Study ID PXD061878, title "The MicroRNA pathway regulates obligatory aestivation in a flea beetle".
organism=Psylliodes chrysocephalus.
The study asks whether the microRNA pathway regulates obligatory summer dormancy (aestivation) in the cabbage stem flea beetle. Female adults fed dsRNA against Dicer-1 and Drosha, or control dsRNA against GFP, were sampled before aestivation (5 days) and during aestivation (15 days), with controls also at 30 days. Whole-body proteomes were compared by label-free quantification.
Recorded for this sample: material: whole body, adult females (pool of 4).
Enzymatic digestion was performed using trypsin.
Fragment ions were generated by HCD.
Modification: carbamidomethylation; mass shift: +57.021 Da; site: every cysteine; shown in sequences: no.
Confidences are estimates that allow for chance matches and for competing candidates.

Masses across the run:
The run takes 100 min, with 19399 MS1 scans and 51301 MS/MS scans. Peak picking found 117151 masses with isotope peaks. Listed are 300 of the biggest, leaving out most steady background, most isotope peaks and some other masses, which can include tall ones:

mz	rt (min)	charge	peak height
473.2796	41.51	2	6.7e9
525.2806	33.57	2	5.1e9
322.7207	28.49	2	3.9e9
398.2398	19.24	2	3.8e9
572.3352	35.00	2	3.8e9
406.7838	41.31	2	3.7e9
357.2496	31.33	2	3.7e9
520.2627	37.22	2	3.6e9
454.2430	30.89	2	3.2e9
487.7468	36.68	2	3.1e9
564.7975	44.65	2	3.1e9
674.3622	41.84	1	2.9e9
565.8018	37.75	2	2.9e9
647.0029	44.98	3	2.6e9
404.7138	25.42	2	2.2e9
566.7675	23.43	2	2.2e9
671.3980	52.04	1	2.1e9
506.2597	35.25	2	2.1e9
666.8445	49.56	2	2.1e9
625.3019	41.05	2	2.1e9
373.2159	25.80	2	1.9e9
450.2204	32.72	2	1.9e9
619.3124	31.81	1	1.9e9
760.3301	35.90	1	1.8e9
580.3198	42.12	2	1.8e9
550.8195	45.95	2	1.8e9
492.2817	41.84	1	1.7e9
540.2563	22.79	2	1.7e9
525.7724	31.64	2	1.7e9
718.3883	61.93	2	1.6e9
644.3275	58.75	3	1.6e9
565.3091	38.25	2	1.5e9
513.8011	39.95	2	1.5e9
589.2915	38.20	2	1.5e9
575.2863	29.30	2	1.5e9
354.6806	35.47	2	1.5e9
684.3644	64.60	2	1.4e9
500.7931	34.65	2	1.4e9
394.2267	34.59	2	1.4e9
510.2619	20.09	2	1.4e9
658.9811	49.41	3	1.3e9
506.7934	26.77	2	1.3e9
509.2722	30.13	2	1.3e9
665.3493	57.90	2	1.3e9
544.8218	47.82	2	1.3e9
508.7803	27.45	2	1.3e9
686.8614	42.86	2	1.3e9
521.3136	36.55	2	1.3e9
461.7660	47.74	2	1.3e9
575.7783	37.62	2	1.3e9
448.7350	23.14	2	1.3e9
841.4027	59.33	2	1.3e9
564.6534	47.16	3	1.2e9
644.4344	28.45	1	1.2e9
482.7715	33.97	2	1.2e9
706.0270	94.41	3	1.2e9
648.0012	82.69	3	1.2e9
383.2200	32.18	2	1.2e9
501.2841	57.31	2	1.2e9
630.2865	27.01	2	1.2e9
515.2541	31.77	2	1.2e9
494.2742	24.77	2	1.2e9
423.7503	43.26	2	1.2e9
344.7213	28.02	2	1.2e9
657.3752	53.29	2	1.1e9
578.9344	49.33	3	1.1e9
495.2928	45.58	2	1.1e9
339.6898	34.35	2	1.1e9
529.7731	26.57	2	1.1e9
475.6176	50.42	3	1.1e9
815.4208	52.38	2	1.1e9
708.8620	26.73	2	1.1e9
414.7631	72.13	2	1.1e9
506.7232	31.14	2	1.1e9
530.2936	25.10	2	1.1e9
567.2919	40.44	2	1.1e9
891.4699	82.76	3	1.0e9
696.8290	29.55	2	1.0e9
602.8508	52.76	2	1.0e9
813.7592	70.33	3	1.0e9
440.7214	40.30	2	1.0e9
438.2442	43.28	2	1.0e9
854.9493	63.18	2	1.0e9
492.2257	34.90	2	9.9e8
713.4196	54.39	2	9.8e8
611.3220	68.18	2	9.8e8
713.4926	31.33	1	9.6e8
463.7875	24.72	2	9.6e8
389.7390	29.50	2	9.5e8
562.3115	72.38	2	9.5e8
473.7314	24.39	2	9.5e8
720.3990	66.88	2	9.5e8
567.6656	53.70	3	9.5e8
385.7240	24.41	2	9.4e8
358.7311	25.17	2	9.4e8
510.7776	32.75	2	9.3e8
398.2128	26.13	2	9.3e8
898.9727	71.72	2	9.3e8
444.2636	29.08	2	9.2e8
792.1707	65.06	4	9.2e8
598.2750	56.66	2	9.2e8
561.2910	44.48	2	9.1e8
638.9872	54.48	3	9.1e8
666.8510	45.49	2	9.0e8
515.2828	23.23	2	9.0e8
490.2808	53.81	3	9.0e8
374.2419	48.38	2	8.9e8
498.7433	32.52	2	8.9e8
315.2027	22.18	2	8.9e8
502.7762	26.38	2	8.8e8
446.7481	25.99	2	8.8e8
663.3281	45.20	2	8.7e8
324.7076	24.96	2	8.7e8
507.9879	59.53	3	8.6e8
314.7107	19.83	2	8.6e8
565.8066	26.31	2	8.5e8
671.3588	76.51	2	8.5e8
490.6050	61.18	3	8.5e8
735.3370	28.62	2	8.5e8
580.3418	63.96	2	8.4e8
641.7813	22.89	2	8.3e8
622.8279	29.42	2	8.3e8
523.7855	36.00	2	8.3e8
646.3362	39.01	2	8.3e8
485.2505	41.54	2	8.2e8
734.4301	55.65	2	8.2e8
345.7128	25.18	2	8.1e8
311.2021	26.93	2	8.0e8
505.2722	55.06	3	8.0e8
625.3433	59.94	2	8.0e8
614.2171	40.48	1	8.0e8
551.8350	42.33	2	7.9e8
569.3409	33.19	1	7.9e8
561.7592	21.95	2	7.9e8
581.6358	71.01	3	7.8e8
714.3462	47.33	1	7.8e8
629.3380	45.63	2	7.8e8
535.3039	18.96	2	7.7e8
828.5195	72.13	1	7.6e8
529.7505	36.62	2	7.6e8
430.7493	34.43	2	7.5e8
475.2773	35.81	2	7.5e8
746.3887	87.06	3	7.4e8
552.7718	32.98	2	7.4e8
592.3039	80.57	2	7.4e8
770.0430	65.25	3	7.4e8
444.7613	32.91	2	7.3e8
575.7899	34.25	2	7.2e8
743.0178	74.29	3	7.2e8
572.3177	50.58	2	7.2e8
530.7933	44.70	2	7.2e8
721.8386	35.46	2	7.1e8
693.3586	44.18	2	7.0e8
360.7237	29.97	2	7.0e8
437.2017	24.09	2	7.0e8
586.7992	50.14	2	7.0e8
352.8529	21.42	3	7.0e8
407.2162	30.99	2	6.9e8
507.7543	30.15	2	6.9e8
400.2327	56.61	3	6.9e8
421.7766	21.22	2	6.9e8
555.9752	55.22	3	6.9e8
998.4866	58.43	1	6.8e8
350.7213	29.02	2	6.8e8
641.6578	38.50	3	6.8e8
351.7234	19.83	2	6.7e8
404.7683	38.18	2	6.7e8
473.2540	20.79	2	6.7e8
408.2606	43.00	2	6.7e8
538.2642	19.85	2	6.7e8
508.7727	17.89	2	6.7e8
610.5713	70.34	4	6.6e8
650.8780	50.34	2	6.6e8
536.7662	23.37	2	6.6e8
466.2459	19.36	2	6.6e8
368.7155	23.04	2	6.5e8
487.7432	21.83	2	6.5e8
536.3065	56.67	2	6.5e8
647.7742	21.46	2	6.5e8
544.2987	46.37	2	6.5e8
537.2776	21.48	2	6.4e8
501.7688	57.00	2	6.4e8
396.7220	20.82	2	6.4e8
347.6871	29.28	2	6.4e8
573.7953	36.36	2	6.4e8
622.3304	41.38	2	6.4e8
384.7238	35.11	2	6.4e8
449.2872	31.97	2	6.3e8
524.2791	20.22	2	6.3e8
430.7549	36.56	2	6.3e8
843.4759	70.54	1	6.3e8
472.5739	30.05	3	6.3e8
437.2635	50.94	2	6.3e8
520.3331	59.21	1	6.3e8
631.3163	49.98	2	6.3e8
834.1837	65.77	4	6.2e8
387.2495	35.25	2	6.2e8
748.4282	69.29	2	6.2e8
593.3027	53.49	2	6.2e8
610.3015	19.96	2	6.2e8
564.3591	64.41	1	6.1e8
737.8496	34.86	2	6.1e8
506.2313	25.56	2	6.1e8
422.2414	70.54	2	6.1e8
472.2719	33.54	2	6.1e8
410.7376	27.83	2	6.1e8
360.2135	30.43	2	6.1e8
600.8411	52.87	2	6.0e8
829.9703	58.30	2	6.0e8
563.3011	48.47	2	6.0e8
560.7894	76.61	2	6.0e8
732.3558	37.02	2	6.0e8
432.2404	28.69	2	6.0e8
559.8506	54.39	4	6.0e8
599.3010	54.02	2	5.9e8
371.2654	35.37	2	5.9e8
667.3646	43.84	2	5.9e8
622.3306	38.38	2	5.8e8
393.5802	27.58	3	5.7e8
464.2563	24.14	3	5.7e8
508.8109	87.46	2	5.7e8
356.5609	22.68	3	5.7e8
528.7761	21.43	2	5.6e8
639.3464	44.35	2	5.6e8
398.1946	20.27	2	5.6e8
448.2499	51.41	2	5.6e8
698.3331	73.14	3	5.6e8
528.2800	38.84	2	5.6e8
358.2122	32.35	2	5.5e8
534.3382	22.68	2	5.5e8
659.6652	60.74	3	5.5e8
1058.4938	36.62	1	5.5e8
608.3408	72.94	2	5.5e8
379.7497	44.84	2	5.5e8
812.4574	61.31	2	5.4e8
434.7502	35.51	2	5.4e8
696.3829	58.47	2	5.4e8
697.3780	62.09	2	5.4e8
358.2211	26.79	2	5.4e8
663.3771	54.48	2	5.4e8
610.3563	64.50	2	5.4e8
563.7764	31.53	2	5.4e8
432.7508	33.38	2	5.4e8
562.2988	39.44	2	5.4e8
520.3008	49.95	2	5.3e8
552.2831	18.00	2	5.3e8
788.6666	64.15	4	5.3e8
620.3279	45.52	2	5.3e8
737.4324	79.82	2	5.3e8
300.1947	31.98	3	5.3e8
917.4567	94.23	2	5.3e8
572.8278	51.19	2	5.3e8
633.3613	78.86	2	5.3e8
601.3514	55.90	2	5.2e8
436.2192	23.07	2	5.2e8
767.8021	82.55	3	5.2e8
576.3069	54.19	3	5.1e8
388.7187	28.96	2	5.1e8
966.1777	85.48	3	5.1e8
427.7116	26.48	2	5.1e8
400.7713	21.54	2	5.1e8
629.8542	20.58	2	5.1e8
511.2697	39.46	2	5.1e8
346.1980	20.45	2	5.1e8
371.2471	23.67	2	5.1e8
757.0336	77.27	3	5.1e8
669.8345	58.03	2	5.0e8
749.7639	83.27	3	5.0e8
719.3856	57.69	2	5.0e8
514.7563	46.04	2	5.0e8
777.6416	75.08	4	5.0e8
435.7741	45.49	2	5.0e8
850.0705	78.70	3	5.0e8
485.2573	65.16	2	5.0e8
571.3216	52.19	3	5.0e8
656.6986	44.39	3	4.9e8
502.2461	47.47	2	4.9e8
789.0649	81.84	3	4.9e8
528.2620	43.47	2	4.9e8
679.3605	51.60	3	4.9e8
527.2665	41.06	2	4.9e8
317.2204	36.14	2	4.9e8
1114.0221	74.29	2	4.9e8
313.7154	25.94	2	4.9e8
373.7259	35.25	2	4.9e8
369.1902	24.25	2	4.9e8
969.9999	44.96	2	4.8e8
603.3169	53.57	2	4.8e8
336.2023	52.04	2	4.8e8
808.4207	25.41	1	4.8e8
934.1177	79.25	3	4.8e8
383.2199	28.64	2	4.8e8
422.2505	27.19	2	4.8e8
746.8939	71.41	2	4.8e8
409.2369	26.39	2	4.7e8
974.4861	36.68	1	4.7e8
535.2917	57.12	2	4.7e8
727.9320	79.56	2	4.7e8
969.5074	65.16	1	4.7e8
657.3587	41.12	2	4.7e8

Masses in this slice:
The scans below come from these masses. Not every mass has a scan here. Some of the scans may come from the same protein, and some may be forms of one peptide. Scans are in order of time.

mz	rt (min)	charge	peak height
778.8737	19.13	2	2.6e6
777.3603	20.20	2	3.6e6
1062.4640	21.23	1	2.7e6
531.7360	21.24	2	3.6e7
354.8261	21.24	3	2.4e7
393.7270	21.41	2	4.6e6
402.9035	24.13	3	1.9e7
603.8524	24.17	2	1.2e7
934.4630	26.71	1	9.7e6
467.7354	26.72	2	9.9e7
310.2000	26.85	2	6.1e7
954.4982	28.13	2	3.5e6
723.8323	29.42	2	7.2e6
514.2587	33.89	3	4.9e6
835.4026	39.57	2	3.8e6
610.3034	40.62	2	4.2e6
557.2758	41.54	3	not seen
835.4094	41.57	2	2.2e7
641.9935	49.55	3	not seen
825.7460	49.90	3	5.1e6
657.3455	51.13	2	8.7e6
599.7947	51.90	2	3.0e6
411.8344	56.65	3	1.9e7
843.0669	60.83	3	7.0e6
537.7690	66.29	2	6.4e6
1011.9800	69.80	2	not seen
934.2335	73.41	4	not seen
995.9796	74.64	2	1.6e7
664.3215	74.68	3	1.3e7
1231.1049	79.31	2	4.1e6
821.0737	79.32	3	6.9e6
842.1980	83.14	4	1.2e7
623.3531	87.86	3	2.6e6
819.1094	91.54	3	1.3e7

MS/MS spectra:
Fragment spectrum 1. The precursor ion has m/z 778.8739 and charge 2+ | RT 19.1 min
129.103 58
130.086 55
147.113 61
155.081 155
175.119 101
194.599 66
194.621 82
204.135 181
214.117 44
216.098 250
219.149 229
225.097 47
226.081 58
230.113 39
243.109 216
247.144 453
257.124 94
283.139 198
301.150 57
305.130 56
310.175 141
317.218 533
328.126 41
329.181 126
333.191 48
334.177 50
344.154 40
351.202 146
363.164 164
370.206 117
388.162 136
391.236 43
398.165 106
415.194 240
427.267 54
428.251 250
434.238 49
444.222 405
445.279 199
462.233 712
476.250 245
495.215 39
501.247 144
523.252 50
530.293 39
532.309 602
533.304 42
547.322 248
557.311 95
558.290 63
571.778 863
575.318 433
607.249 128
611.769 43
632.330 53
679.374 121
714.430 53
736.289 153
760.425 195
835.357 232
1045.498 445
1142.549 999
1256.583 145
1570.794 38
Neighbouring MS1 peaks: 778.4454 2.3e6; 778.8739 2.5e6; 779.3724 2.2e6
What each peak is: y1 at 147.113, y5 at 607.249, y6 at 736.289, y7 at 835.357, y9 at 1045.498, y9++ at 523.252, y10 at 1142.549, y10++ at 571.778, y11 at 1256.583, b3 at 301.150, b4 at 415.194, y1-H2O at 129.103, y1-NH3 at 130.086, b2-H2O at 155.081, b3-H2O at 283.139, b4-NH3 at 398.165, b5-NH3 at 495.215, internal TQN at 344.154
ID: ATQNPPIVENCGEK
P(correct): 0.98

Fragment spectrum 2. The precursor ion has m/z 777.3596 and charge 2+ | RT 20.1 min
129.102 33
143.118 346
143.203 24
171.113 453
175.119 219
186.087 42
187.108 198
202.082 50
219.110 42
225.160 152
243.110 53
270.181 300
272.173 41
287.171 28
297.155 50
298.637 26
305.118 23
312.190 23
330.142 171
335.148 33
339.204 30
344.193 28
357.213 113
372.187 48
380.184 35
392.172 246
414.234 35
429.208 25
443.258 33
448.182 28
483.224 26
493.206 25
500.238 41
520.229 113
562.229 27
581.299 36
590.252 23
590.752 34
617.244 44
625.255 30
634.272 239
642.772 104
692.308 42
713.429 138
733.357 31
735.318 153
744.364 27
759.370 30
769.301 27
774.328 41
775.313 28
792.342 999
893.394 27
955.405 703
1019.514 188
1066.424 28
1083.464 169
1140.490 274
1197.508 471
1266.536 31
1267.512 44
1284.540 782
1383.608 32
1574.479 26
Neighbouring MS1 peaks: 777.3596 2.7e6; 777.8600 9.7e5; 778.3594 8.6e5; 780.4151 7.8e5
What each peak is: y1 at 175.119, y2 at 335.148, y3 at 392.172, y4 at 520.229, y5 at 634.272, y6 at 735.318, y7 at 792.342, y8 at 955.405, y9 at 1083.464, y10 at 1140.490, y11 at 1197.508, y12 at 1284.540, y12++ at 642.772, y13 at 1383.608, y13++ at 692.308, b2 at 171.113, b3 at 270.181, b4 at 357.213, b5 at 414.234, y5-NH3 at 617.244, y7-H2O at 774.328, y7-NH3 at 775.313, y10-NH3++ at 562.229, y11-H2O++ at 590.252, y12-H2O at 1266.536, y12-NH3 at 1267.512, b4-H2O at 339.204, b7-H2O at 581.299, b8-H2O at 744.364, a2 at 143.118, internal GQ at 186.087, internal VS at 187.108, internal SGG at 202.082, internal NQ at 243.110, internal SGGQ at 330.142, y11-H2O++ isotope at 590.752
ID: GLVSGGQYGTNQGCR
P(correct): 0.99

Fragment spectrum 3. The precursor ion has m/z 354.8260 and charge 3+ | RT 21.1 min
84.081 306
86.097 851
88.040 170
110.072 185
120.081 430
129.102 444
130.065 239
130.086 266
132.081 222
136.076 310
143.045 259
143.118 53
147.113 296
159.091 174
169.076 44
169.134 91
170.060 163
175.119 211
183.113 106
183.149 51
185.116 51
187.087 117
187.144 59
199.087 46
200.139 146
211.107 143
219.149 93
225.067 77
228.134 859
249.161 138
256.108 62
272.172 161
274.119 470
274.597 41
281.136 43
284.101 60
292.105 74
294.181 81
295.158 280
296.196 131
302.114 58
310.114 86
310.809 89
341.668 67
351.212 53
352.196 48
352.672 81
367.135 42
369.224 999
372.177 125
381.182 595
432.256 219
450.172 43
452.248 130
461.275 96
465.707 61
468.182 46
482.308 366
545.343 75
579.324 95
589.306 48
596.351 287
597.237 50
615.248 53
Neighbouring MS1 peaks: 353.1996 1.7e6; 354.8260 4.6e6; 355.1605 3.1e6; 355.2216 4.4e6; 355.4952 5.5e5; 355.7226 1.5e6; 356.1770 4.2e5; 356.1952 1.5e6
What each peak is: y1 at 147.113, y2 at 294.181, y4 at 452.248, y5 at 589.306, y5++ at 295.158, y6++ at 352.672, y7++ at 381.182, b2 at 302.114, y1-H2O at 129.102, y1-NH3 at 130.086, y7-H2O++ at 372.177, y8-NH3++ at 465.707, b2-H2O at 284.101, a1 at 88.040, a2 at 274.119, internal GDH at 310.114, internal GDHG at 367.135, imm. K-NH3 at 84.081, imm. H at 110.072, imm. F at 120.081, imm. W at 159.091
ID: DWGDHGTFK
P(correct): 0.99

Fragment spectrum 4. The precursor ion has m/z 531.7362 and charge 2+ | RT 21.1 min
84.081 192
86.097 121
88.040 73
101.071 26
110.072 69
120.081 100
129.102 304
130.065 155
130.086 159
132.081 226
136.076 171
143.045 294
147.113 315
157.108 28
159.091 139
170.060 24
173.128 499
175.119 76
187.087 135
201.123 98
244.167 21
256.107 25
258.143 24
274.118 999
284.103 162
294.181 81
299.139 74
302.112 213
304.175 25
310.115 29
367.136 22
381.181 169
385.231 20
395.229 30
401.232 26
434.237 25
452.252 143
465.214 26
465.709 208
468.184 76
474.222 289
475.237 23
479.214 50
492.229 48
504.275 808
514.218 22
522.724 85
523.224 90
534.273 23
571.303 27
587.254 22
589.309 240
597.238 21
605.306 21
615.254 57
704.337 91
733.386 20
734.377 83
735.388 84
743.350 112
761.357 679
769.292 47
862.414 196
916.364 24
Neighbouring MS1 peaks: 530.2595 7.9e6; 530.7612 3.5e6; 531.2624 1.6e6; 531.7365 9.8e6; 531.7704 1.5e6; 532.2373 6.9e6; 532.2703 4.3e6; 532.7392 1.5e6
Same neutral mass as scan 3, in a different charge state and at about the same time. Shared peaks include scan 3's b2, y1, y2, y4, y5 and y7++.
What each peak is: y1 at 147.113, y2 at 294.181, y3 at 395.229, y4 at 452.252, y5 at 589.309, y6 at 704.337, y7 at 761.357, y7++ at 381.181, y8++ at 474.222, b2 at 302.112, b7 at 769.292, b8 at 916.364, y1-H2O at 129.102, y1-NH3 at 130.086, y4-H2O at 434.237, y5-H2O at 571.303, y7-H2O at 743.350, y8-H2O++ at 465.214, y8-NH3++ at 465.709, b2-H2O at 284.103, a1 at 88.040, a2 at 274.118, precursor-NH3++ at 523.224, internal GDH at 310.115, internal GDHG at 367.136, imm. K-NH3 at 84.081, imm. H at 110.072, imm. F at 120.081, imm. W at 159.091
ID: DWGDHGTFK
P(correct): 0.99

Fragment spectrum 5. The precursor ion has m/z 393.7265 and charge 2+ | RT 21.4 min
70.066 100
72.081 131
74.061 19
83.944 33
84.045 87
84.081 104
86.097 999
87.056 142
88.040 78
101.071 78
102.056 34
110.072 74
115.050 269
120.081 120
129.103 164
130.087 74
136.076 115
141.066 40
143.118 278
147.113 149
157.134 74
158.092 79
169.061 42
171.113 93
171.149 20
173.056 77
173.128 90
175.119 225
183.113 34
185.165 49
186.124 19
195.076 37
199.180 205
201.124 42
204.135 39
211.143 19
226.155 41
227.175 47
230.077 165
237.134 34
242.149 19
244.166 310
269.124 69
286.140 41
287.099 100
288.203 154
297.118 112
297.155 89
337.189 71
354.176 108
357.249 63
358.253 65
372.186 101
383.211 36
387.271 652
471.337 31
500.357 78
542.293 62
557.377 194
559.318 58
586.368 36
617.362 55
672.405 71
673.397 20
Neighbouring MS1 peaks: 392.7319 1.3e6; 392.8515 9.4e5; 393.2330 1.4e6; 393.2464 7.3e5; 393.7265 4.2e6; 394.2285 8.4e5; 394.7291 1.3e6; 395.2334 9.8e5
What each peak is: y1 at 175.119, y2 at 288.203, y3 at 387.271, y4 at 500.357, y5 at 557.377, y6 at 672.405, b2 at 115.050, b3 at 230.077, b4 at 287.099, y1-NH3 at 158.092, a2 at 87.056, internal GI-CO at 143.118, internal GI at 171.113, internal GD at 173.056, internal DGI at 286.140, imm. V at 72.081, imm. L/I at 86.097, imm. D at 88.040
ID: GGDGIVIR
P(correct): 0.99

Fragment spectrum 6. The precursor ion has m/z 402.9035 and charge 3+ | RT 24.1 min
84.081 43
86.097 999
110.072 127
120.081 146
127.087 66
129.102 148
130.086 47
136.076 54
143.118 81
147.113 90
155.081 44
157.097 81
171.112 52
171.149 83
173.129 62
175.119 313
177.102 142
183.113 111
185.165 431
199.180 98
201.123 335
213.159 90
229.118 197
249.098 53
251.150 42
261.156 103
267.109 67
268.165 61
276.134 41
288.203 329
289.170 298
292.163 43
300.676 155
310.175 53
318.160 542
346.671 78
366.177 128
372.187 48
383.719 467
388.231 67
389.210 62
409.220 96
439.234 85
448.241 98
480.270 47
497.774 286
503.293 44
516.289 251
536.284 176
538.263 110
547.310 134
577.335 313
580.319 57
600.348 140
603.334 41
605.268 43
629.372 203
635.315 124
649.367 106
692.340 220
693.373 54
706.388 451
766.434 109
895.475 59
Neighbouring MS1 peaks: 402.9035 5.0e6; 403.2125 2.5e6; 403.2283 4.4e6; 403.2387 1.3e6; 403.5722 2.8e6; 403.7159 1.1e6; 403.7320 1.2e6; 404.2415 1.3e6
What each peak is: y1 at 175.119, y3 at 388.231, y4 at 516.289, y5 at 629.372, y6 at 766.434, y6++ at 383.719, y7 at 895.475, y7++ at 448.241, y8++ at 497.774, y9++ at 547.310, b2 at 213.159, y7-H2O++ at 439.234, a2 at 185.165, internal VEH at 366.177, imm. L/I at 86.097, imm. H at 110.072
ID: LVVEHIQVNR
P(correct): 0.99
Likely co-fragmented peptide: LGPESFR (2+), giving b2 at 171.112, b3 at 268.165, y3 at 409.220, y4 at 538.263, y5 at 635.315, y6 at 692.340

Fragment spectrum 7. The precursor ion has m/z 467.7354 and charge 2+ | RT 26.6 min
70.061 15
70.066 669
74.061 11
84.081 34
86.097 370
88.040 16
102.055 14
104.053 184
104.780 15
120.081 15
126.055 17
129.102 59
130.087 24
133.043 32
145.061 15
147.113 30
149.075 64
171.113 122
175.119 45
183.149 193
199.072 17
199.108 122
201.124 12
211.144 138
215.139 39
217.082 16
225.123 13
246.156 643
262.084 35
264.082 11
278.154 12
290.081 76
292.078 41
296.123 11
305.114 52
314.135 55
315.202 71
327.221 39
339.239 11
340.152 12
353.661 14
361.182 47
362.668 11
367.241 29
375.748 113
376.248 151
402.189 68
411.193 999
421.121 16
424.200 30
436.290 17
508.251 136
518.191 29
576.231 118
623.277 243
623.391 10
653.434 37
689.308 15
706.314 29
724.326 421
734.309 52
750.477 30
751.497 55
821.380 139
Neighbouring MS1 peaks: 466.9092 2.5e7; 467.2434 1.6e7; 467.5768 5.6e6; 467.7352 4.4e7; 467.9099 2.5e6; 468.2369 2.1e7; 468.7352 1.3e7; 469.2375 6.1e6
What each peak is: y1 at 175.119, y2 at 246.156, y3 at 361.182, y4 at 508.251, y5 at 623.277, y6 at 724.326, y6++ at 362.668, y7 at 821.380, y7++ at 411.193, b2 at 211.144, b6 at 689.308, y6-H2O at 706.314, y6-H2O++ at 353.661, y7-H2O++ at 402.189, a2 at 183.149, internal PT-CO at 171.113, internal TD-H2O at 199.072, internal PT at 199.108, internal TD at 217.082, internal PTD-H2O at 296.123, internal PTD at 314.135, internal PTDFD at 576.231, imm. P at 70.066, imm. T at 74.061, imm. L/I at 86.097, imm. D at 88.040, imm. F at 120.081
ID: LPTDFDAR
P(correct): 0.99

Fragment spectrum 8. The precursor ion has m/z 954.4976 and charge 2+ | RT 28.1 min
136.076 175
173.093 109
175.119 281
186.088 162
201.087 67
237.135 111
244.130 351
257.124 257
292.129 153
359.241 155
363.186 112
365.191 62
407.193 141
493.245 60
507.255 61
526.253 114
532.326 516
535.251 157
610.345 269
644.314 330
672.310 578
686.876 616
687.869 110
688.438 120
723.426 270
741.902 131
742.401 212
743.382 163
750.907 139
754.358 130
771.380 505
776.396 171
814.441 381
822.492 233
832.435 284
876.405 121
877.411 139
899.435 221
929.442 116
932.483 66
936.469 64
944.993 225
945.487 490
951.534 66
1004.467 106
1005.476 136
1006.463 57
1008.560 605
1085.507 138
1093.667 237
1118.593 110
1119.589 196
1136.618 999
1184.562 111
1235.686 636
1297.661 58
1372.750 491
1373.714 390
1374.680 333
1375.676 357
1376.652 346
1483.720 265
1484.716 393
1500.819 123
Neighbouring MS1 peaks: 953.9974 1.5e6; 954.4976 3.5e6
What each peak is: y1 at 175.119, y3 at 359.241, y6 at 610.345, y7 at 723.426, y8 at 822.492, y9 at 951.534, y10 at 1008.560, b3 at 244.130, b4 at 407.193, b5 at 535.251, b6 at 672.310, b7 at 771.380, y11-H2O at 1119.589, b7-NH3 at 754.358, a5 at 507.255, a6 at 644.314, a7 at 743.382, precursor-H2O++ at 945.487, internal QHV at 365.191, imm. Y at 136.076
ID: SGVYQHVEGEVLGGHAIR
P(correct): 0.90

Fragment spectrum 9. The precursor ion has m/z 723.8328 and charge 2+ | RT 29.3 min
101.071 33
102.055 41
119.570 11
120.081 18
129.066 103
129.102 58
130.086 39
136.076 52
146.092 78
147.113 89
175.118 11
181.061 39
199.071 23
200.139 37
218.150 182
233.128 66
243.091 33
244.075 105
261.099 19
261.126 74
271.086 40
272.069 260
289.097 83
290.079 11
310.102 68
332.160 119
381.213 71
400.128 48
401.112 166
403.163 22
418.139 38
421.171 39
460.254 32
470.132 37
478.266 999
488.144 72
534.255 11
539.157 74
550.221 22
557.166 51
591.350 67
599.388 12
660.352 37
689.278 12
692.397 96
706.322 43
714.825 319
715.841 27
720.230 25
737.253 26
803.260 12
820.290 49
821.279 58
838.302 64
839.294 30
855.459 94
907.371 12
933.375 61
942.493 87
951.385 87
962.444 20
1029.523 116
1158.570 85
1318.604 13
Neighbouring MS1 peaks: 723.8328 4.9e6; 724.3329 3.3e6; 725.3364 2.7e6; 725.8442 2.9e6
What each peak is: y1 at 147.113, y2 at 218.150, y3 at 381.213, y4 at 478.266, y5 at 591.350, y6 at 692.397, y7 at 855.459, y8 at 942.493, y9 at 1029.523, y10 at 1158.570, y11 at 1318.604, b2 at 289.097, b3 at 418.139, y1-H2O at 129.102, y1-NH3 at 130.086, y2-H2O at 200.139, y4-H2O at 460.254, b2-H2O at 271.086, b2-NH3 at 272.069, b3-H2O at 400.128, b3-NH3 at 401.112, b4-NH3 at 488.144, b6-H2O at 737.253, b7-H2O at 838.302, b7-NH3 at 839.294, b8-H2O at 951.385, a1 at 101.071, a2 at 261.099, precursor-H2O++ at 714.825, internal CE at 290.079, internal PYA at 332.160, imm. E at 102.055, imm. Y at 136.076
ID: QCESSYTIPYAK
P(correct): 0.99

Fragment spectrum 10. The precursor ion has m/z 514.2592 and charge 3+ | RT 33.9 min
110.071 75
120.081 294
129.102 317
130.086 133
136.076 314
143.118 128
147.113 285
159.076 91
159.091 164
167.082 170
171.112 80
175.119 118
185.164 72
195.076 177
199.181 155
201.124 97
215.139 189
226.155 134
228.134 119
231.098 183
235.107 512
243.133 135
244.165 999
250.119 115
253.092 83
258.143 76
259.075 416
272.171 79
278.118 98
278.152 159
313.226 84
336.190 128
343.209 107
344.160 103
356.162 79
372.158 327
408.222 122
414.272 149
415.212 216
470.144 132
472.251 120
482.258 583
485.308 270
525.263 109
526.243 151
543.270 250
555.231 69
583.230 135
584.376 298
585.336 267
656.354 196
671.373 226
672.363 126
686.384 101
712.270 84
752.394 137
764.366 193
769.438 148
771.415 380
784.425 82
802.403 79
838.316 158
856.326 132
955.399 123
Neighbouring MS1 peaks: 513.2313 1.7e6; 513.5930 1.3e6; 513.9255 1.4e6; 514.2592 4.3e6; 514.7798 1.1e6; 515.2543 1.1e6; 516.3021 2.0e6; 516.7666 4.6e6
What each peak is: y1 at 147.113, y2 at 244.165, y4 at 414.272, y5 at 485.308, y6 at 584.376, b2 at 253.092, b4 at 470.144, b5 at 583.230, b6 at 712.270, b8 at 856.326, b9 at 955.399, y1-H2O at 129.102, y1-NH3 at 130.086, y2-H2O at 226.155, b8-H2O at 838.316, a5 at 555.231, internal VAG at 228.134, imm. H at 110.071
ID: DHCGIESGVVAGIPK as its M+2 isotope
P(correct): 0.99

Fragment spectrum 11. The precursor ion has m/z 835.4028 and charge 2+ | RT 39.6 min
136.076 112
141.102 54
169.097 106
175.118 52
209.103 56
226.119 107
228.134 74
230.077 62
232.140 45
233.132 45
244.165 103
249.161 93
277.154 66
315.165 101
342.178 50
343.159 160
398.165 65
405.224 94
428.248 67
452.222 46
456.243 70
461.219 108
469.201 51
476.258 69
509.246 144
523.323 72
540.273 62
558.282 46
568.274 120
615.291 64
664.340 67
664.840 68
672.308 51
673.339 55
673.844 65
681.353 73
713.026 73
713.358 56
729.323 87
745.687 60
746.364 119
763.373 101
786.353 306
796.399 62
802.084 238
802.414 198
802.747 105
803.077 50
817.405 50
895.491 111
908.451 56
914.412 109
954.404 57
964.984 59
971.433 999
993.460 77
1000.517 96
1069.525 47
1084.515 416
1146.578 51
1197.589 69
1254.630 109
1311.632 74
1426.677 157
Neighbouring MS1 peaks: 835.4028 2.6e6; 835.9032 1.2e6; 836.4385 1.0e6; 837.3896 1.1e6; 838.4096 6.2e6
What each peak is: y1 at 175.118, y2 at 232.140, y4 at 452.222, y5 at 509.246, y6 at 672.308, y7 at 729.323, y8 at 786.353, y9 at 914.412, y10 at 971.433, y11 at 1084.515, y12 at 1197.589, y13 at 1254.630, y14 at 1311.632, y15 at 1426.677, y16++ at 763.373, y10-NH3 at 954.404, b3-H2O at 226.119, b5-H2O at 398.165, b7-H2O at 568.274, b8-H2O at 681.353, internal GGL at 228.134, internal N(deam)GG at 230.077, internal N(deam)GGL at 343.159, imm. Y at 136.076
ID: GSVN(deam)GGLIGQGGYGGYGR
P(correct): 0.99

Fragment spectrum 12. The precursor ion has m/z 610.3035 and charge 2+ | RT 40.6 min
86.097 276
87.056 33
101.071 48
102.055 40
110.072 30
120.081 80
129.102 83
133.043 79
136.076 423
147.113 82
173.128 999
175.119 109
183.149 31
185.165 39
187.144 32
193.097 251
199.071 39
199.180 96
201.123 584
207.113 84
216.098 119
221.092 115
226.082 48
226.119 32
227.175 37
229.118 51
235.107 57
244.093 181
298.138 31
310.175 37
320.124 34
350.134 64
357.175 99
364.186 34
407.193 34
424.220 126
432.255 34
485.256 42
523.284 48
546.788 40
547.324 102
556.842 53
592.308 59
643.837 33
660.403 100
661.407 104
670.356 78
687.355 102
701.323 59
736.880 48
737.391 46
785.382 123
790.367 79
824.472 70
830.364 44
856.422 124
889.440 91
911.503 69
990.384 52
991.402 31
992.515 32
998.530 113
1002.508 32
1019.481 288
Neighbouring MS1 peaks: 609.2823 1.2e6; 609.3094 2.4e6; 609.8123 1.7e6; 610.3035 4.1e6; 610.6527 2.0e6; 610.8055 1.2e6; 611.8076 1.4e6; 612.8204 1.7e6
What each peak is: y1 at 147.113, y2 at 310.175, y3 at 424.220, y4 at 523.284, y5 at 670.356, y6 at 785.382, y7 at 856.422, y8 at 1019.481, b2 at 201.123, b3 at 364.186, y1-H2O at 129.102, y3-NH3 at 407.193, a2 at 173.128, internal YA-CO at 207.113, internal YA at 235.107, internal YAD at 350.134, imm. N at 87.056, imm. F at 120.081, imm. Y at 136.076
ID: TVYADFVNYK
P(correct): 0.99

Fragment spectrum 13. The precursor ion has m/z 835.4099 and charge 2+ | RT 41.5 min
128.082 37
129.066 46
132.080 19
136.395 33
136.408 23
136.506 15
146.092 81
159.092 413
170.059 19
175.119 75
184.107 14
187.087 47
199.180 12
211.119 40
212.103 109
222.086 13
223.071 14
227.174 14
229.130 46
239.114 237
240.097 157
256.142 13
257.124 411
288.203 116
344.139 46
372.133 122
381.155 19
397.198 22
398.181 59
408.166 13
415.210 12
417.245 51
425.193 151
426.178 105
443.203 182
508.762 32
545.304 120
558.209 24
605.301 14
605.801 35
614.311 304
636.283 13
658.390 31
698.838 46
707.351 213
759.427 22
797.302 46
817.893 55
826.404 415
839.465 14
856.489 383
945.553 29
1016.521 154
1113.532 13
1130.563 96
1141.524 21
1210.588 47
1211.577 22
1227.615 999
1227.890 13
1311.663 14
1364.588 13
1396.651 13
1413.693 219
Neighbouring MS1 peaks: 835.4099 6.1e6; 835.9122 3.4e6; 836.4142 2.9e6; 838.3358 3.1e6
What each peak is: y1 at 175.119, y2 at 288.203, y3 at 417.245, y4 at 545.304, y5 at 658.390, y7 at 856.489, y8 at 1016.521, y8++ at 508.762, y9 at 1130.563, y10 at 1227.615, y10++ at 614.311, y11 at 1413.693, y11++ at 707.351, b2 at 257.124, b3 at 443.203, y7-NH3 at 839.465, y9-NH3 at 1113.532, y10-NH3 at 1210.588, y10-H2O++ at 605.301, y10-NH3++ at 605.801, y11-NH3++ at 698.838, b2-H2O at 239.114, b2-NH3 at 240.097, b3-H2O at 425.193, b3-NH3 at 426.178, b5-H2O at 636.283, b6-NH3 at 797.302, a2 at 229.130, a3 at 415.210, precursor-H2O++ at 826.404, internal PN-CO at 184.107, internal PN at 212.103, internal PNC at 372.133, internal WPN at 398.181, internal WPNC at 558.209, imm. W at 159.092
ID: QQWPNCPTIQEIR
P(correct): 0.99

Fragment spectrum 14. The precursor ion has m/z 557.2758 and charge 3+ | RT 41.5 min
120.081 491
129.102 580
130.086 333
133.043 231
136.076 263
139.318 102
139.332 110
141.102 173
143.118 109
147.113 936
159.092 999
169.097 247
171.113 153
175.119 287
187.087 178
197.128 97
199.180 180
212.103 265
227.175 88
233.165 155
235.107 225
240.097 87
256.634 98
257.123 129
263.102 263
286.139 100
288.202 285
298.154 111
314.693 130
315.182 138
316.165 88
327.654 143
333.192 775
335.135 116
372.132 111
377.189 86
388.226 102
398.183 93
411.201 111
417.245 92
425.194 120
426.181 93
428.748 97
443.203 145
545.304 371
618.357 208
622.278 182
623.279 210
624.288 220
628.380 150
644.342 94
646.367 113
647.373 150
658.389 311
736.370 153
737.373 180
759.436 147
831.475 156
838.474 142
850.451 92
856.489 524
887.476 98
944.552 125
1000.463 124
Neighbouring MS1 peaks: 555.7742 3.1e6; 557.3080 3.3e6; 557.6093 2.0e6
Same neutral mass as scan 13, in a different charge state and at about the same time. The peaks in common include scan 13's b2, b3, y1, y2, y3, y4, y5 and y7.
What each peak is: y1 at 175.119, y2 at 288.202, y3 at 417.245, y4 at 545.304, y5 at 658.389, y6 at 759.436, y7 at 856.489, y7++ at 428.748, b2 at 257.123, b3 at 443.203, y7-H2O at 838.474, b2-NH3 at 240.097, b3-H2O at 425.194, b3-NH3 at 426.181, internal PNC at 372.132, internal WPN at 398.183, imm. C(cam) at 133.043, imm. W at 159.092
ID: QQWPNCPTIQEIR
P(correct): 0.99

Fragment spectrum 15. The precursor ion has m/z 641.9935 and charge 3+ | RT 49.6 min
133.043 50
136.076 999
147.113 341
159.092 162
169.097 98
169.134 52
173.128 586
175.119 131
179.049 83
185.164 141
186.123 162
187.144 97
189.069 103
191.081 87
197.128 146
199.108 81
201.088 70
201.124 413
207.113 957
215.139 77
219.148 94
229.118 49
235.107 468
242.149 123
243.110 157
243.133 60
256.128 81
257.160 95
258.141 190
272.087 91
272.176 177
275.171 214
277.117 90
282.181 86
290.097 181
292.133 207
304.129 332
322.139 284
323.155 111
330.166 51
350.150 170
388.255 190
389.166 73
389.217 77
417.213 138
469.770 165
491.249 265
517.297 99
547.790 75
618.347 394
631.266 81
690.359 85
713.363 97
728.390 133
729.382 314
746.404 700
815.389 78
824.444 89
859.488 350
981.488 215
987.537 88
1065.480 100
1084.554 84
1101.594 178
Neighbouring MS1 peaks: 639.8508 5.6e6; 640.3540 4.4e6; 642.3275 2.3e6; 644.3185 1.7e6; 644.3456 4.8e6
What each peak is: y1 at 147.113, y2 at 275.171, y3 at 388.255, y4 at 517.297, y5 at 618.347, y6 at 746.404, y7 at 859.488, y8 at 987.537, y9 at 1101.594, b2 at 235.107, b3 at 322.139, b10 at 1065.480, y2-H2O at 257.160, y2-NH3 at 258.141, y6-H2O at 728.390, y6-NH3 at 729.382, y9-NH3 at 1084.554, b3-H2O at 304.129, b4-H2O at 417.213, a2 at 207.113, internal SI-CO at 173.128, internal SI at 201.124, internal EI-CO at 215.139, internal QI at 242.149, internal NQ at 243.110, internal EI at 243.133, internal SSD-H2O at 272.087, internal SSD at 290.097, internal SSDV at 389.166, imm. Y at 136.076
ID: AYSISSDVNQIQTEIQK
P(correct): 0.99

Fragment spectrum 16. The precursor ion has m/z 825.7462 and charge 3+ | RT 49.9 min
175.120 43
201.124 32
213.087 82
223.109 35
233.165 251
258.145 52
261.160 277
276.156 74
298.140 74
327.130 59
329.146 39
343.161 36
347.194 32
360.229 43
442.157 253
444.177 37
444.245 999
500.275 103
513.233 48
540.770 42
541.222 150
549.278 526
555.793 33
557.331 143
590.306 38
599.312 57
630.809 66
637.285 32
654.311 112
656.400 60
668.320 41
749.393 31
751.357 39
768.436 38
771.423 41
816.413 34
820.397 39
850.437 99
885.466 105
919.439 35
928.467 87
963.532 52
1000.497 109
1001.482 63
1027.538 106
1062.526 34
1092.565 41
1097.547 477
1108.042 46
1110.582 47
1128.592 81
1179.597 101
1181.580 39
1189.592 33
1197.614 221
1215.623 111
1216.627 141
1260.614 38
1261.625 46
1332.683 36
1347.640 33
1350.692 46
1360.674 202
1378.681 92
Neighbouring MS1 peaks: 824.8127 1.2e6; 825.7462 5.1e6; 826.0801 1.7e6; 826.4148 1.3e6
What each peak is: y2 at 276.156, y3 at 347.194, y4 at 444.245, y5 at 557.331, y6 at 656.400, y7 at 771.423, y8 at 885.466, y9 at 1000.497, y10 at 1097.547, y10++ at 549.278, y11 at 1260.614, y11++ at 630.809, y12 at 1347.640, y20++ at 1108.042, y21++ at 1181.580, b2 at 261.160, b3 at 360.229, b7 at 768.436, b8 at 928.467, b9 at 1027.538, b10 at 1128.592, b11 at 1215.623, b12 at 1378.681, y2-H2O at 258.145, y10-NH3++ at 540.770, b10-H2O at 1110.582, b10-H2O++ at 555.793, b11-H2O at 1197.614, b11-H2O++ at 599.312, b12-H2O at 1360.674, a2 at 233.165, a12 at 1350.692, internal VT at 201.124, internal PD at 213.087, internal PAE at 298.140, internal PDN at 327.130, internal NDV at 329.146, internal PDND at 442.157, internal PDNDV at 541.222, internal PDNDVI at 654.311, b11 isotope at 1216.627, y11 isotope at 1261.625
ID: IFVTVAHCVTSYPDNDVIPAEK
P(correct): 0.99

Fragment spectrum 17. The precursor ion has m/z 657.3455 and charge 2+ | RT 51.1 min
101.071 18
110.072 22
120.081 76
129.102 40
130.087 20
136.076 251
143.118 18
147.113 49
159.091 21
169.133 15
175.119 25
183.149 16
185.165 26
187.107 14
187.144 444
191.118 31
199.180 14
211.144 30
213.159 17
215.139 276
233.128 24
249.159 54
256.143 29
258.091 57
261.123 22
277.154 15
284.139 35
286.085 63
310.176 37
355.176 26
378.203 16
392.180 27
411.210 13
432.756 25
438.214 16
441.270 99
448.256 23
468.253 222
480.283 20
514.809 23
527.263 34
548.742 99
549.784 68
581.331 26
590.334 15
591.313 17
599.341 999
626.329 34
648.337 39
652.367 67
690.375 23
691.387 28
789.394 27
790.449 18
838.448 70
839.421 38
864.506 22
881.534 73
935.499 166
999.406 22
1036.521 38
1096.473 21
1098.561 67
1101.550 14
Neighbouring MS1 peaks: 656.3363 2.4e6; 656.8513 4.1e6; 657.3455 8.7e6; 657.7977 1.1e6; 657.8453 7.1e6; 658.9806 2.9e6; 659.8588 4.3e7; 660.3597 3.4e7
What each peak is: y1 at 147.113, y2 at 310.176, y4 at 480.283, y5 at 581.331, y6 at 652.367, y7 at 838.448, y8 at 935.499, y8++ at 468.253, y9 at 1098.561, y9++ at 549.784, b2 at 215.139, b3 at 378.203, y1-H2O at 129.102, y1-NH3 at 130.087, y7-NH3++ at 411.210, a2 at 187.144, precursor-NH3++ at 648.337, internal YP-CO at 233.128, internal IY-CO at 249.159, internal PW-CO at 256.143, internal YP at 261.123, internal IY at 277.154, internal PW at 284.139, internal PWA at 355.176, internal PWATA at 527.263, internal PWATAV at 626.329, imm. Y at 136.076, imm. W at 159.091
ID: TIYPWATAVYK as its M+1 isotope
P(correct): 0.90

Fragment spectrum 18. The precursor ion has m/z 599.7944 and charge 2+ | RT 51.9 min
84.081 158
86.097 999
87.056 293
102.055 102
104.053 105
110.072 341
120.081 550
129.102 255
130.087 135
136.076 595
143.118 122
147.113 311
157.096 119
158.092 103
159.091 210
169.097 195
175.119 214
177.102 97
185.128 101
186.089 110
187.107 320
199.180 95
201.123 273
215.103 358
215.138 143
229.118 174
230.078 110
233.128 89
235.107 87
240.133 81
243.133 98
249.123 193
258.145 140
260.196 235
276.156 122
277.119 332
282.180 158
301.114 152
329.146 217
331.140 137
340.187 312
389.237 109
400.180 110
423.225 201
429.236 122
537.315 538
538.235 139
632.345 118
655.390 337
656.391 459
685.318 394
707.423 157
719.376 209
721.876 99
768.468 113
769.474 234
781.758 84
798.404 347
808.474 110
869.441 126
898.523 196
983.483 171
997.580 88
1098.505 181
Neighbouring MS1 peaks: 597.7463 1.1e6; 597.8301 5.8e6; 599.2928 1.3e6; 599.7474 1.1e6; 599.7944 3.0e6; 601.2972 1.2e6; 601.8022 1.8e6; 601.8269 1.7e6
What each peak is: y1 at 147.113, y2 at 276.156, y3 at 423.225, y5 at 685.318, y6 at 798.404, y7 at 869.441, y8 at 983.483, y9 at 1098.505, b2 at 215.103, b3 at 329.146, b4 at 400.180, y1-H2O at 129.102, y1-NH3 at 130.087, y2-H2O at 258.145, a2 at 187.107, internal DNA at 301.114, imm. K-NH3 at 84.081, imm. L/I at 86.097, imm. N at 87.056, imm. E at 102.055, imm. F at 120.081
ID: VDNALFDFEK as its M+1 isotope
P(correct): 0.99

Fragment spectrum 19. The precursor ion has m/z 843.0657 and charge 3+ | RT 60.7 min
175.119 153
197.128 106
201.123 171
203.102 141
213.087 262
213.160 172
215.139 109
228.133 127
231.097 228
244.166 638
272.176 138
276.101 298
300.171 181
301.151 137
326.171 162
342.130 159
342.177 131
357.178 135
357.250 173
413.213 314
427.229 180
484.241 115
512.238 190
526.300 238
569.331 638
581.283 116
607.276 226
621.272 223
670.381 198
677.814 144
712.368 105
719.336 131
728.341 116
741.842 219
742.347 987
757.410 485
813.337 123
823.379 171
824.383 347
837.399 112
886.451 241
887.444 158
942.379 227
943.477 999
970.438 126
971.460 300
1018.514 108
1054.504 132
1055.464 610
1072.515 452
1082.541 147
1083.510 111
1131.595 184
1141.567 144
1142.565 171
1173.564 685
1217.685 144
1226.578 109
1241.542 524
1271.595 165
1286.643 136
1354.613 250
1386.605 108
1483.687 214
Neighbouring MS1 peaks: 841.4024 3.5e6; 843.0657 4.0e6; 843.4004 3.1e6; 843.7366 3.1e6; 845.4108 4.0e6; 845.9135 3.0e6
What each peak is: y2 at 244.166, y3 at 357.250, y5 at 569.331, y6 at 670.381, y7 at 757.410, y8 at 886.451, y9 at 943.477, y10 at 1072.515, y11 at 1173.564, y12 at 1286.643, b7 at 813.337, b8 at 942.379, b9 at 1055.464, b10 at 1241.542, b10++ at 621.272, b11 at 1354.613, b11++ at 677.814, b12++ at 728.341, y10-H2O at 1054.504, b12-H2O++ at 719.336, precursor-NH3+++ at 837.399, internal LT-H2O at 197.128, internal TE-CO at 203.102, internal PD at 213.087, internal LT at 215.139, internal TE at 231.097, internal LW-CO at 272.176, internal LW at 300.171, internal PDL at 326.171
ID: MSSPCHIELWLTEGESTPDLPK
P(correct): 0.99

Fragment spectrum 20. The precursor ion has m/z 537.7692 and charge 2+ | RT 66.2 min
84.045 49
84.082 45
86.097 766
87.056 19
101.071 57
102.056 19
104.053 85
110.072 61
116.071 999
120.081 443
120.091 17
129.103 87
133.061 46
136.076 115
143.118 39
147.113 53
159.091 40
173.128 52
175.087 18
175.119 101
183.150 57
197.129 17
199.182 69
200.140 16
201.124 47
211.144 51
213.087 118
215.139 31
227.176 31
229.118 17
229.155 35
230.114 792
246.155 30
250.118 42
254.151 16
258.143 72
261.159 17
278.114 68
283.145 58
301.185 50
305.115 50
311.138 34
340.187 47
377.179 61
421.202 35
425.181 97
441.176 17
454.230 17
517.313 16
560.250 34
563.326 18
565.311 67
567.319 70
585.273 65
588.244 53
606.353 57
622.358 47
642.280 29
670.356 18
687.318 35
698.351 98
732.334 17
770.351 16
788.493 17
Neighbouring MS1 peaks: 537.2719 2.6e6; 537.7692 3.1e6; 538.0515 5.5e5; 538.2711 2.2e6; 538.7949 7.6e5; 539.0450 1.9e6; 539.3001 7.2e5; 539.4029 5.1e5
What each peak is: y1 at 133.061, y2 at 230.114, y3 at 377.179, b2 at 211.144, b5 at 567.319, b6 at 698.351, y2-NH3 at 213.087, a2 at 183.150, a6 at 670.356, internal PIE at 340.187, internal PIEN at 454.230, internal PIENM at 585.273, internal PIENMF at 732.334, imm. E-H2O at 84.045, imm. L/I at 86.097, imm. N at 87.056, imm. E at 102.056, imm. M at 104.053, imm. F at 120.081
ID: IPIENMFPN
P(correct): 0.95

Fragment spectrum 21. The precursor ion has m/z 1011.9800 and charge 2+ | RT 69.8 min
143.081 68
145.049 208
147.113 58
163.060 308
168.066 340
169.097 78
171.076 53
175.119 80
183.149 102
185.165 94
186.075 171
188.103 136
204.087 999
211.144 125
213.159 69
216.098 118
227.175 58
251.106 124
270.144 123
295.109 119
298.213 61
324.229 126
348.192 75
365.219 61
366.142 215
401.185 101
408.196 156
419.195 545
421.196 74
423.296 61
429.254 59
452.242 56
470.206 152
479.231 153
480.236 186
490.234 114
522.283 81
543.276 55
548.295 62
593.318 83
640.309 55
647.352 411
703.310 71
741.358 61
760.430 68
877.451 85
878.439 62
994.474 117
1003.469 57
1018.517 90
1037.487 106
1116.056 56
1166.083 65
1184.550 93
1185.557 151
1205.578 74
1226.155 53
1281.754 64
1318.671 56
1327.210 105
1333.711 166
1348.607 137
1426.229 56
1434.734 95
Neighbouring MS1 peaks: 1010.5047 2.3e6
What each peak is: y1 at 175.119, y8 at 878.439, y10 at 1185.557, y11 at 1348.607, b2 at 213.159, a2 at 185.165
ID: VLGEFQYFCGATMLTQ(deam)R as its M+1 isotope
P(correct): 0.50
Alternative assignments: VLGEFQ(deam)YFCGATMLTQR as its M+1 isotope, 0.10

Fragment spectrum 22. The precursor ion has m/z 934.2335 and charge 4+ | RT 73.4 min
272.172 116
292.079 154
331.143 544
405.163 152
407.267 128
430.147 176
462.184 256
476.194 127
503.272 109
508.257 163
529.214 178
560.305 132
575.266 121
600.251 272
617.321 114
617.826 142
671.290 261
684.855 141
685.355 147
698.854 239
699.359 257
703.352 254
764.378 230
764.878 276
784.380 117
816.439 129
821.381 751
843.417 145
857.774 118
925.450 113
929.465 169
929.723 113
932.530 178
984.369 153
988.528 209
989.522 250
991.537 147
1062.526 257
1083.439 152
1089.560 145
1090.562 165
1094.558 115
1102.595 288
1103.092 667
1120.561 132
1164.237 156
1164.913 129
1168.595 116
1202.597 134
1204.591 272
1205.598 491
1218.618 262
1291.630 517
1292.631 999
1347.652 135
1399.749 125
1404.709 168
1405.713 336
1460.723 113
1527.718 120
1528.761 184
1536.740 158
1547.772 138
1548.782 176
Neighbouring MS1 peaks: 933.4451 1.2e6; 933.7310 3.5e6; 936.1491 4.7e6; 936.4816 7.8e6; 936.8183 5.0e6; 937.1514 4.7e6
What each peak is: y4 at 508.257, y7 at 821.381, y9 at 1062.526, y11 at 1218.618, y12 at 1347.652, y13 at 1460.723, y14 at 1547.772, y20++ at 1102.595, b9 at 991.537, b10++ at 560.305, b11++ at 617.321, b12++ at 698.854, b13 at 1527.718, b13++ at 764.378, y27-NH3++ at 1536.740, internal PPVL at 407.267, b11++ isotope at 617.826, b12++ isotope at 699.359, b13++ isotope at 764.878, y20++ isotope at 1103.092, y14 isotope at 1548.782
ID: KLMGVLPDHQNYMPPVLIHSLEGVQLPTDFDAR as its M+3 isotope
P(correct): 0.90

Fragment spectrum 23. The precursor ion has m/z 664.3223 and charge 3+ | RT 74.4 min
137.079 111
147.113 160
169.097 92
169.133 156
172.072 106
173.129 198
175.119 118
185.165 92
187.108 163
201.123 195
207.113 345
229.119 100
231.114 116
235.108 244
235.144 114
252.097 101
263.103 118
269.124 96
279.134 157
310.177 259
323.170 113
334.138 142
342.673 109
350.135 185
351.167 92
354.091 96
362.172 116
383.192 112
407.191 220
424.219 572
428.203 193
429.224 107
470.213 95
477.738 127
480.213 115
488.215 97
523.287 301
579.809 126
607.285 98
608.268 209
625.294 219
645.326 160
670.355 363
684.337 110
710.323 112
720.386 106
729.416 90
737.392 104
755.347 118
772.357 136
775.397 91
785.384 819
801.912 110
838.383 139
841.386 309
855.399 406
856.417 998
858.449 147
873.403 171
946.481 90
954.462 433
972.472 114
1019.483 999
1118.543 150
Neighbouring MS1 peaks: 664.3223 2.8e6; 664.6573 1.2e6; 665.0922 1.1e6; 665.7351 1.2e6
Relative to scan 12, the neutral mass is about 771.35 Da heavier. The peaks in common include that scan's y1, y2, y3, y4, y5, y6, y7 and y8. Moved by the same mass: that scan's b2 to 972.472 (b10 here).
What each peak is: y1 at 147.113, y2 at 310.177, y3 at 424.219, y4 at 523.287, y5 at 670.355, y6 at 785.384, y7 at 856.417, y8 at 1019.483, y9 at 1118.543, b2 at 172.072, b3 at 269.124, b7 at 625.294, b8 at 772.357, b9 at 873.403, b10 at 972.472, y3-NH3 at 407.191, b3-NH3 at 252.097, b4-NH3 at 351.167, b5-NH3 at 480.213, b7-H2O at 607.285, b7-NH3 at 608.268, b9-H2O at 855.399, b10-H2O at 954.462, internal TV-CO at 173.129, internal TV at 201.123, internal YA-CO at 207.113, internal VE at 229.119, internal YA at 235.108, internal DF at 263.103, internal ADF at 334.138, internal YAD at 350.135, internal DFV at 362.172, internal GPVE at 383.192
ID: NGPVEGAFTVYADFVNYK
P(correct): 0.99

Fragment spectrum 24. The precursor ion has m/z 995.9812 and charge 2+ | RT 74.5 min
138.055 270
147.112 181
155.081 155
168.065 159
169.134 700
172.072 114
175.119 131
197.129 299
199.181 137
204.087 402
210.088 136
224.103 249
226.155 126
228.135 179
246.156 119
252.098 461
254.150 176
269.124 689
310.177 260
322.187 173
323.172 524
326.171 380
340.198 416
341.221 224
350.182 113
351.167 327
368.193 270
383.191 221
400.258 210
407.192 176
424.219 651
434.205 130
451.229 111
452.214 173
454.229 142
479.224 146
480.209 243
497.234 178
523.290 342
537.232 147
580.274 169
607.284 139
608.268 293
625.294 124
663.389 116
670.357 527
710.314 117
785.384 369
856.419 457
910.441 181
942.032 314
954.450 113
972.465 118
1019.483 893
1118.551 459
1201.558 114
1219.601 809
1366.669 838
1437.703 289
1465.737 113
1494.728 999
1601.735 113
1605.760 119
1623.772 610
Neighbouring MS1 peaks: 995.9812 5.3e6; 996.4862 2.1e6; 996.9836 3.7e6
Same neutral mass as scan 23, at another charge and at about the same time. The peaks in common include that scan's y2, y3, y4, y5, y6, y7, y8 and y9.
What each peak is: y1 at 147.112, y2 at 310.177, y3 at 424.219, y4 at 523.290, y5 at 670.357, y6 at 785.384, y7 at 856.419, y8 at 1019.483, y9 at 1118.551, y10 at 1219.601, y11 at 1366.669, y12 at 1437.703, y13 at 1494.728, y14 at 1623.772, y16++ at 910.441, b2 at 172.072, b3 at 269.124, b4 at 368.193, b5 at 497.234, b7 at 625.294, y3-NH3 at 407.192, y14-H2O at 1605.760, b3-NH3 at 252.098, b4-H2O at 350.182, b4-NH3 at 351.167, b5-H2O at 479.224, b5-NH3 at 480.209, b6-NH3 at 537.232, b7-H2O at 607.284, b7-NH3 at 608.268, a4 at 340.198, internal GP at 155.081, internal PV-CO at 169.134, internal PV at 197.129, internal GPV at 254.150, internal PVE at 326.171, internal GPVE at 383.191, internal PVEGA at 454.229
ID: NGPVEGAFTVYADFVNYK
P(correct): 0.99

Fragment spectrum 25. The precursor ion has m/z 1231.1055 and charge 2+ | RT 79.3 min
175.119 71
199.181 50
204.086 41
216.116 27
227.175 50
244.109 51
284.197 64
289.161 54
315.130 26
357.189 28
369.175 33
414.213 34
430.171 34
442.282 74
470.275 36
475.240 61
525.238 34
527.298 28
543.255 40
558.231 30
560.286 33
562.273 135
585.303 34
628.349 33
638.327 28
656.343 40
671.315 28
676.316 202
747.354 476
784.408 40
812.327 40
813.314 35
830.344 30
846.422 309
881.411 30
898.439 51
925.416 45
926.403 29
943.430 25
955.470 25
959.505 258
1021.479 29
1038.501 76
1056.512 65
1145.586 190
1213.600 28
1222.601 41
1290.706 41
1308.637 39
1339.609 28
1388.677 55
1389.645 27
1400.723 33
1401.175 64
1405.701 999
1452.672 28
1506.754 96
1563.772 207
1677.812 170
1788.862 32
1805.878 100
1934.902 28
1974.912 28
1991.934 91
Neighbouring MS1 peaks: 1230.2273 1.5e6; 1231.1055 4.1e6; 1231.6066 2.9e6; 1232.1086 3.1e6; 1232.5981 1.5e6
What each peak is: y1 at 175.119, y2 at 289.161, y3 at 475.240, y4 at 562.273, y5 at 676.316, y6 at 747.354, y7 at 846.422, y8 at 959.505, y9 at 1145.586, y10 at 1308.637, y11 at 1405.701, y12 at 1506.754, y13 at 1563.772, y14 at 1677.812, y15 at 1805.878, y16 at 1934.902, y17 at 1991.934, b2 at 227.175, b3 at 284.197, b4 at 470.275, b5 at 527.298, b6 at 656.343, b8 at 898.439, b9 at 955.470, b10 at 1056.512, y11-NH3 at 1388.677, y17-NH3 at 1974.912, b6-H2O at 638.327, b8-NH3 at 881.411, b10-H2O at 1038.501, a2 at 199.181, a4 at 442.282, a6 at 628.349, precursor-NH3++ at 1222.601, internal GW at 244.109, internal GEQ at 315.130, internal LGW at 357.189, internal LGWG at 414.213, internal GWGE at 430.171, internal PYWL at 560.286
ID: ILGWGEQNGTPYWLVANSWNR
P(correct): 0.99

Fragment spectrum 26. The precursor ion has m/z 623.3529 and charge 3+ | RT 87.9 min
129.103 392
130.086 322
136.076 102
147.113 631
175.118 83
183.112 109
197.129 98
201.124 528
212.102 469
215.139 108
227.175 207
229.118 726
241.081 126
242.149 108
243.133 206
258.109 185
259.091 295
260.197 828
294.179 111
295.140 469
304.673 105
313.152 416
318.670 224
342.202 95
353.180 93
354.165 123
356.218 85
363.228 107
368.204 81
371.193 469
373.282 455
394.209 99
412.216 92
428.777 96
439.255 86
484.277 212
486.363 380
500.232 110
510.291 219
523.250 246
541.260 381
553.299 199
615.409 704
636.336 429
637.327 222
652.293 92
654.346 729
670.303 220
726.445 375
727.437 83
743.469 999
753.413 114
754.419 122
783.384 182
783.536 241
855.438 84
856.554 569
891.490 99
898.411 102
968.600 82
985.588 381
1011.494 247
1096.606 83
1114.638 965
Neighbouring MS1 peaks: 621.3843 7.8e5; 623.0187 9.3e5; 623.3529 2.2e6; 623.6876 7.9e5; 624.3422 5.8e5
What each peak is: y1 at 147.113, y2 at 260.197, y3 at 373.282, y4 at 486.363, y5 at 615.409, y6 at 743.469, y7 at 856.554, y7++ at 428.777, y8 at 985.588, y9 at 1114.638, b2 at 229.118, b3 at 342.202, b4 at 439.255, b5 at 553.299, b6 at 654.346, b7 at 753.413, b9 at 1011.494, y1-H2O at 129.103, y1-NH3 at 130.086, y6-NH3 at 726.445, y6-H2O++ at 363.228, y13-H2O++ at 754.419, b6-H2O at 636.336, b6-NH3 at 637.327, a2 at 201.124, internal PN at 212.102, internal EL-CO at 215.139, internal LI at 227.175, internal EE-H2O at 241.081, internal LQ at 242.149, internal EL at 243.133, internal QE at 258.109, internal EE at 259.091, internal PNT-H2O at 295.140, internal PNT at 313.152, internal ELQ-H2O at 353.180, internal ELI at 356.218, internal ELQ at 371.193, internal PNTV at 412.216, internal LQEL at 484.277, internal EELQ at 500.232, internal PNTVE at 541.260, internal PNTVEE at 670.303
ID: IDLPNTVEELQELILK as its M+1 isotope
P(correct): 0.99

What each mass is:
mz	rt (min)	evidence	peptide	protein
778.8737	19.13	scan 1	ATQNPPIVENCGEK	Uncharacterized protein (A0A9P0CA98)
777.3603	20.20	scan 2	GLVSGGQYGTNQGCR	Peptidase C1A papain C-terminal domain-containing protein (A0A9P0G9G2)
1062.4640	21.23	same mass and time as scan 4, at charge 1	DWGDHGTFK	Peptidase C1A papain C-terminal domain-containing protein (A0A9P0G9G2)
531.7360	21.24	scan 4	DWGDHGTFK	Peptidase C1A papain C-terminal domain-containing protein (A0A9P0G9G2)
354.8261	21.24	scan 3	DWGDHGTFK	Peptidase C1A papain C-terminal domain-containing protein (A0A9P0G9G2)
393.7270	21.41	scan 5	GGDGIVIR	Uncharacterized protein (A0A9P0CA98)
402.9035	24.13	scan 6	LVVEHIQVNR	Large ribosomal subunit protein uL22 (A0A9P0G846)
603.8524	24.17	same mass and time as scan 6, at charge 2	LVVEHIQVNR	Large ribosomal subunit protein uL22 (A0A9P0G846)
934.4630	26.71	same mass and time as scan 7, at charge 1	LPTDFDAR	Peptidase C1A papain C-terminal domain-containing protein (A0A9P0G9G2)
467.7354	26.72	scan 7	LPTDFDAR	Peptidase C1A papain C-terminal domain-containing protein (A0A9P0G9G2)
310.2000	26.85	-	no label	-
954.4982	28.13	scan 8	SGVYQHVEGEVLGGHAIR	Peptidase C1A papain C-terminal domain-containing protein (A0A9P0G9G2)
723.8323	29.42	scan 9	QCESSYTIPYAK	Peptidase C1A papain C-terminal domain-containing protein (A0A9P0G9G2)
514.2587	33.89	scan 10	DHCGIESGVVAGIPK as its M+2 isotope	Peptidase C1A papain C-terminal domain-containing protein (A0A9P0G9G2)
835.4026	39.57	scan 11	GSVN(deam)GGLIGQGGYGGYGR	Uncharacterized protein (A0A9P0CA98)
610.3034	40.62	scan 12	TVYADFVNYK	Peptidase C1A papain C-terminal domain-containing protein (A0A9P0G9G2)
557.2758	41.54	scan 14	QQWPNCPTIQEIR	Peptidase C1A papain C-terminal domain-containing protein (A0A9P0G9G2)
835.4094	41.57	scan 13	QQWPNCPTIQEIR	Peptidase C1A papain C-terminal domain-containing protein (A0A9P0G9G2)
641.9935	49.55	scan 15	AYSISSDVNQIQTEIQK	Peptidase C1A papain C-terminal domain-containing protein (A0A9P0G9G2)
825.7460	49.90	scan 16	IFVTVAHCVTSYPDNDVIPAEK	Uncharacterized protein (A0A9P0CA98)
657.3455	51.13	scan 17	TIYPWATAVYK as its M+1 isotope	Uncharacterized protein (A0A9P0CA98)
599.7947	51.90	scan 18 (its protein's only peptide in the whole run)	VDNALFDFEK as its M+1 isotope	Uncharacterized protein (A0A9P0CIE9) (rests on one peptide)
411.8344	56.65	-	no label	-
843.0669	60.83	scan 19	MSSPCHIELWLTEGESTPDLPK	Large ribosomal subunit protein uL22 (A0A9P0G846)
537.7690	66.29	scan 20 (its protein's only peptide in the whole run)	IPIENMFPN	Uncharacterized protein (A0A9P0CIE9) (rests on one peptide)
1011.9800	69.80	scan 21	VLGEFQYFCGATMLTQ(deam)R as its M+1 isotope (uncertain)	Uncharacterized protein (A0A9P0CA98), if the peptide is right
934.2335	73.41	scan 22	KLMGVLPDHQNYMPPVLIHSLEGVQLPTDFDAR as its M+3 isotope	Peptidase C1A papain C-terminal domain-containing protein (A0A9P0G9G2)
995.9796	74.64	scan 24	NGPVEGAFTVYADFVNYK	Peptidase C1A papain C-terminal domain-containing protein (A0A9P0G9G2)
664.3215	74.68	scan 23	NGPVEGAFTVYADFVNYK	Peptidase C1A papain C-terminal domain-containing protein (A0A9P0G9G2)
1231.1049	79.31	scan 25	ILGWGEQNGTPYWLVANSWNR	Peptidase C1A papain C-terminal domain-containing protein (A0A9P0G9G2)
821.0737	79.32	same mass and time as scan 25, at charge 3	ILGWGEQNGTPYWLVANSWNR	Peptidase C1A papain C-terminal domain-containing protein (A0A9P0G9G2)
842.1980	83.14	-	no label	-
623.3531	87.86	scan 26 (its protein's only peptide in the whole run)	IDLPNTVEELQELILK as its M+1 isotope	FYVE-type domain-containing protein (A0A9P0GF21) (rests on one peptide)
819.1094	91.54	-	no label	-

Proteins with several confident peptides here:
- Scans 1, 5, 11, 16 and 17: 5 peptides of Uncharacterized protein (PSYICH_LOCUS938, A0A9P0CA98). These scans cover residues 415-432, 469-476, 502-515, 530-540 and 559-580 of its 782 residues. Scan 21 may belong here too.
- Scans 2, 3, 4, 7, 8, 9, 10, 12, 13, 14, 15, 22, 23, 24 and 25: 12 peptides of Peptidase C1A papain C-terminal domain-containing protein (PSYICH_LOCUS7939, A0A9P0G9G2). These scans cover residues 58-103, 168-182, 213-224, 232-314 and 320-334 of its 334 residues.
- Scans 6 and 19: 2 peptides of Large ribosomal subunit protein uL22 (PSYICH_LOCUS4508, A0A9P0G846). These scans cover residues 112-121 and 140-161 of its 184 residues.
- Scans 18 and 20: 2 peptides of Uncharacterized protein (PSYICH_LOCUS320, A0A9P0CIE9). These scans cover residues 100-109 and 240-248 of its 248 residues.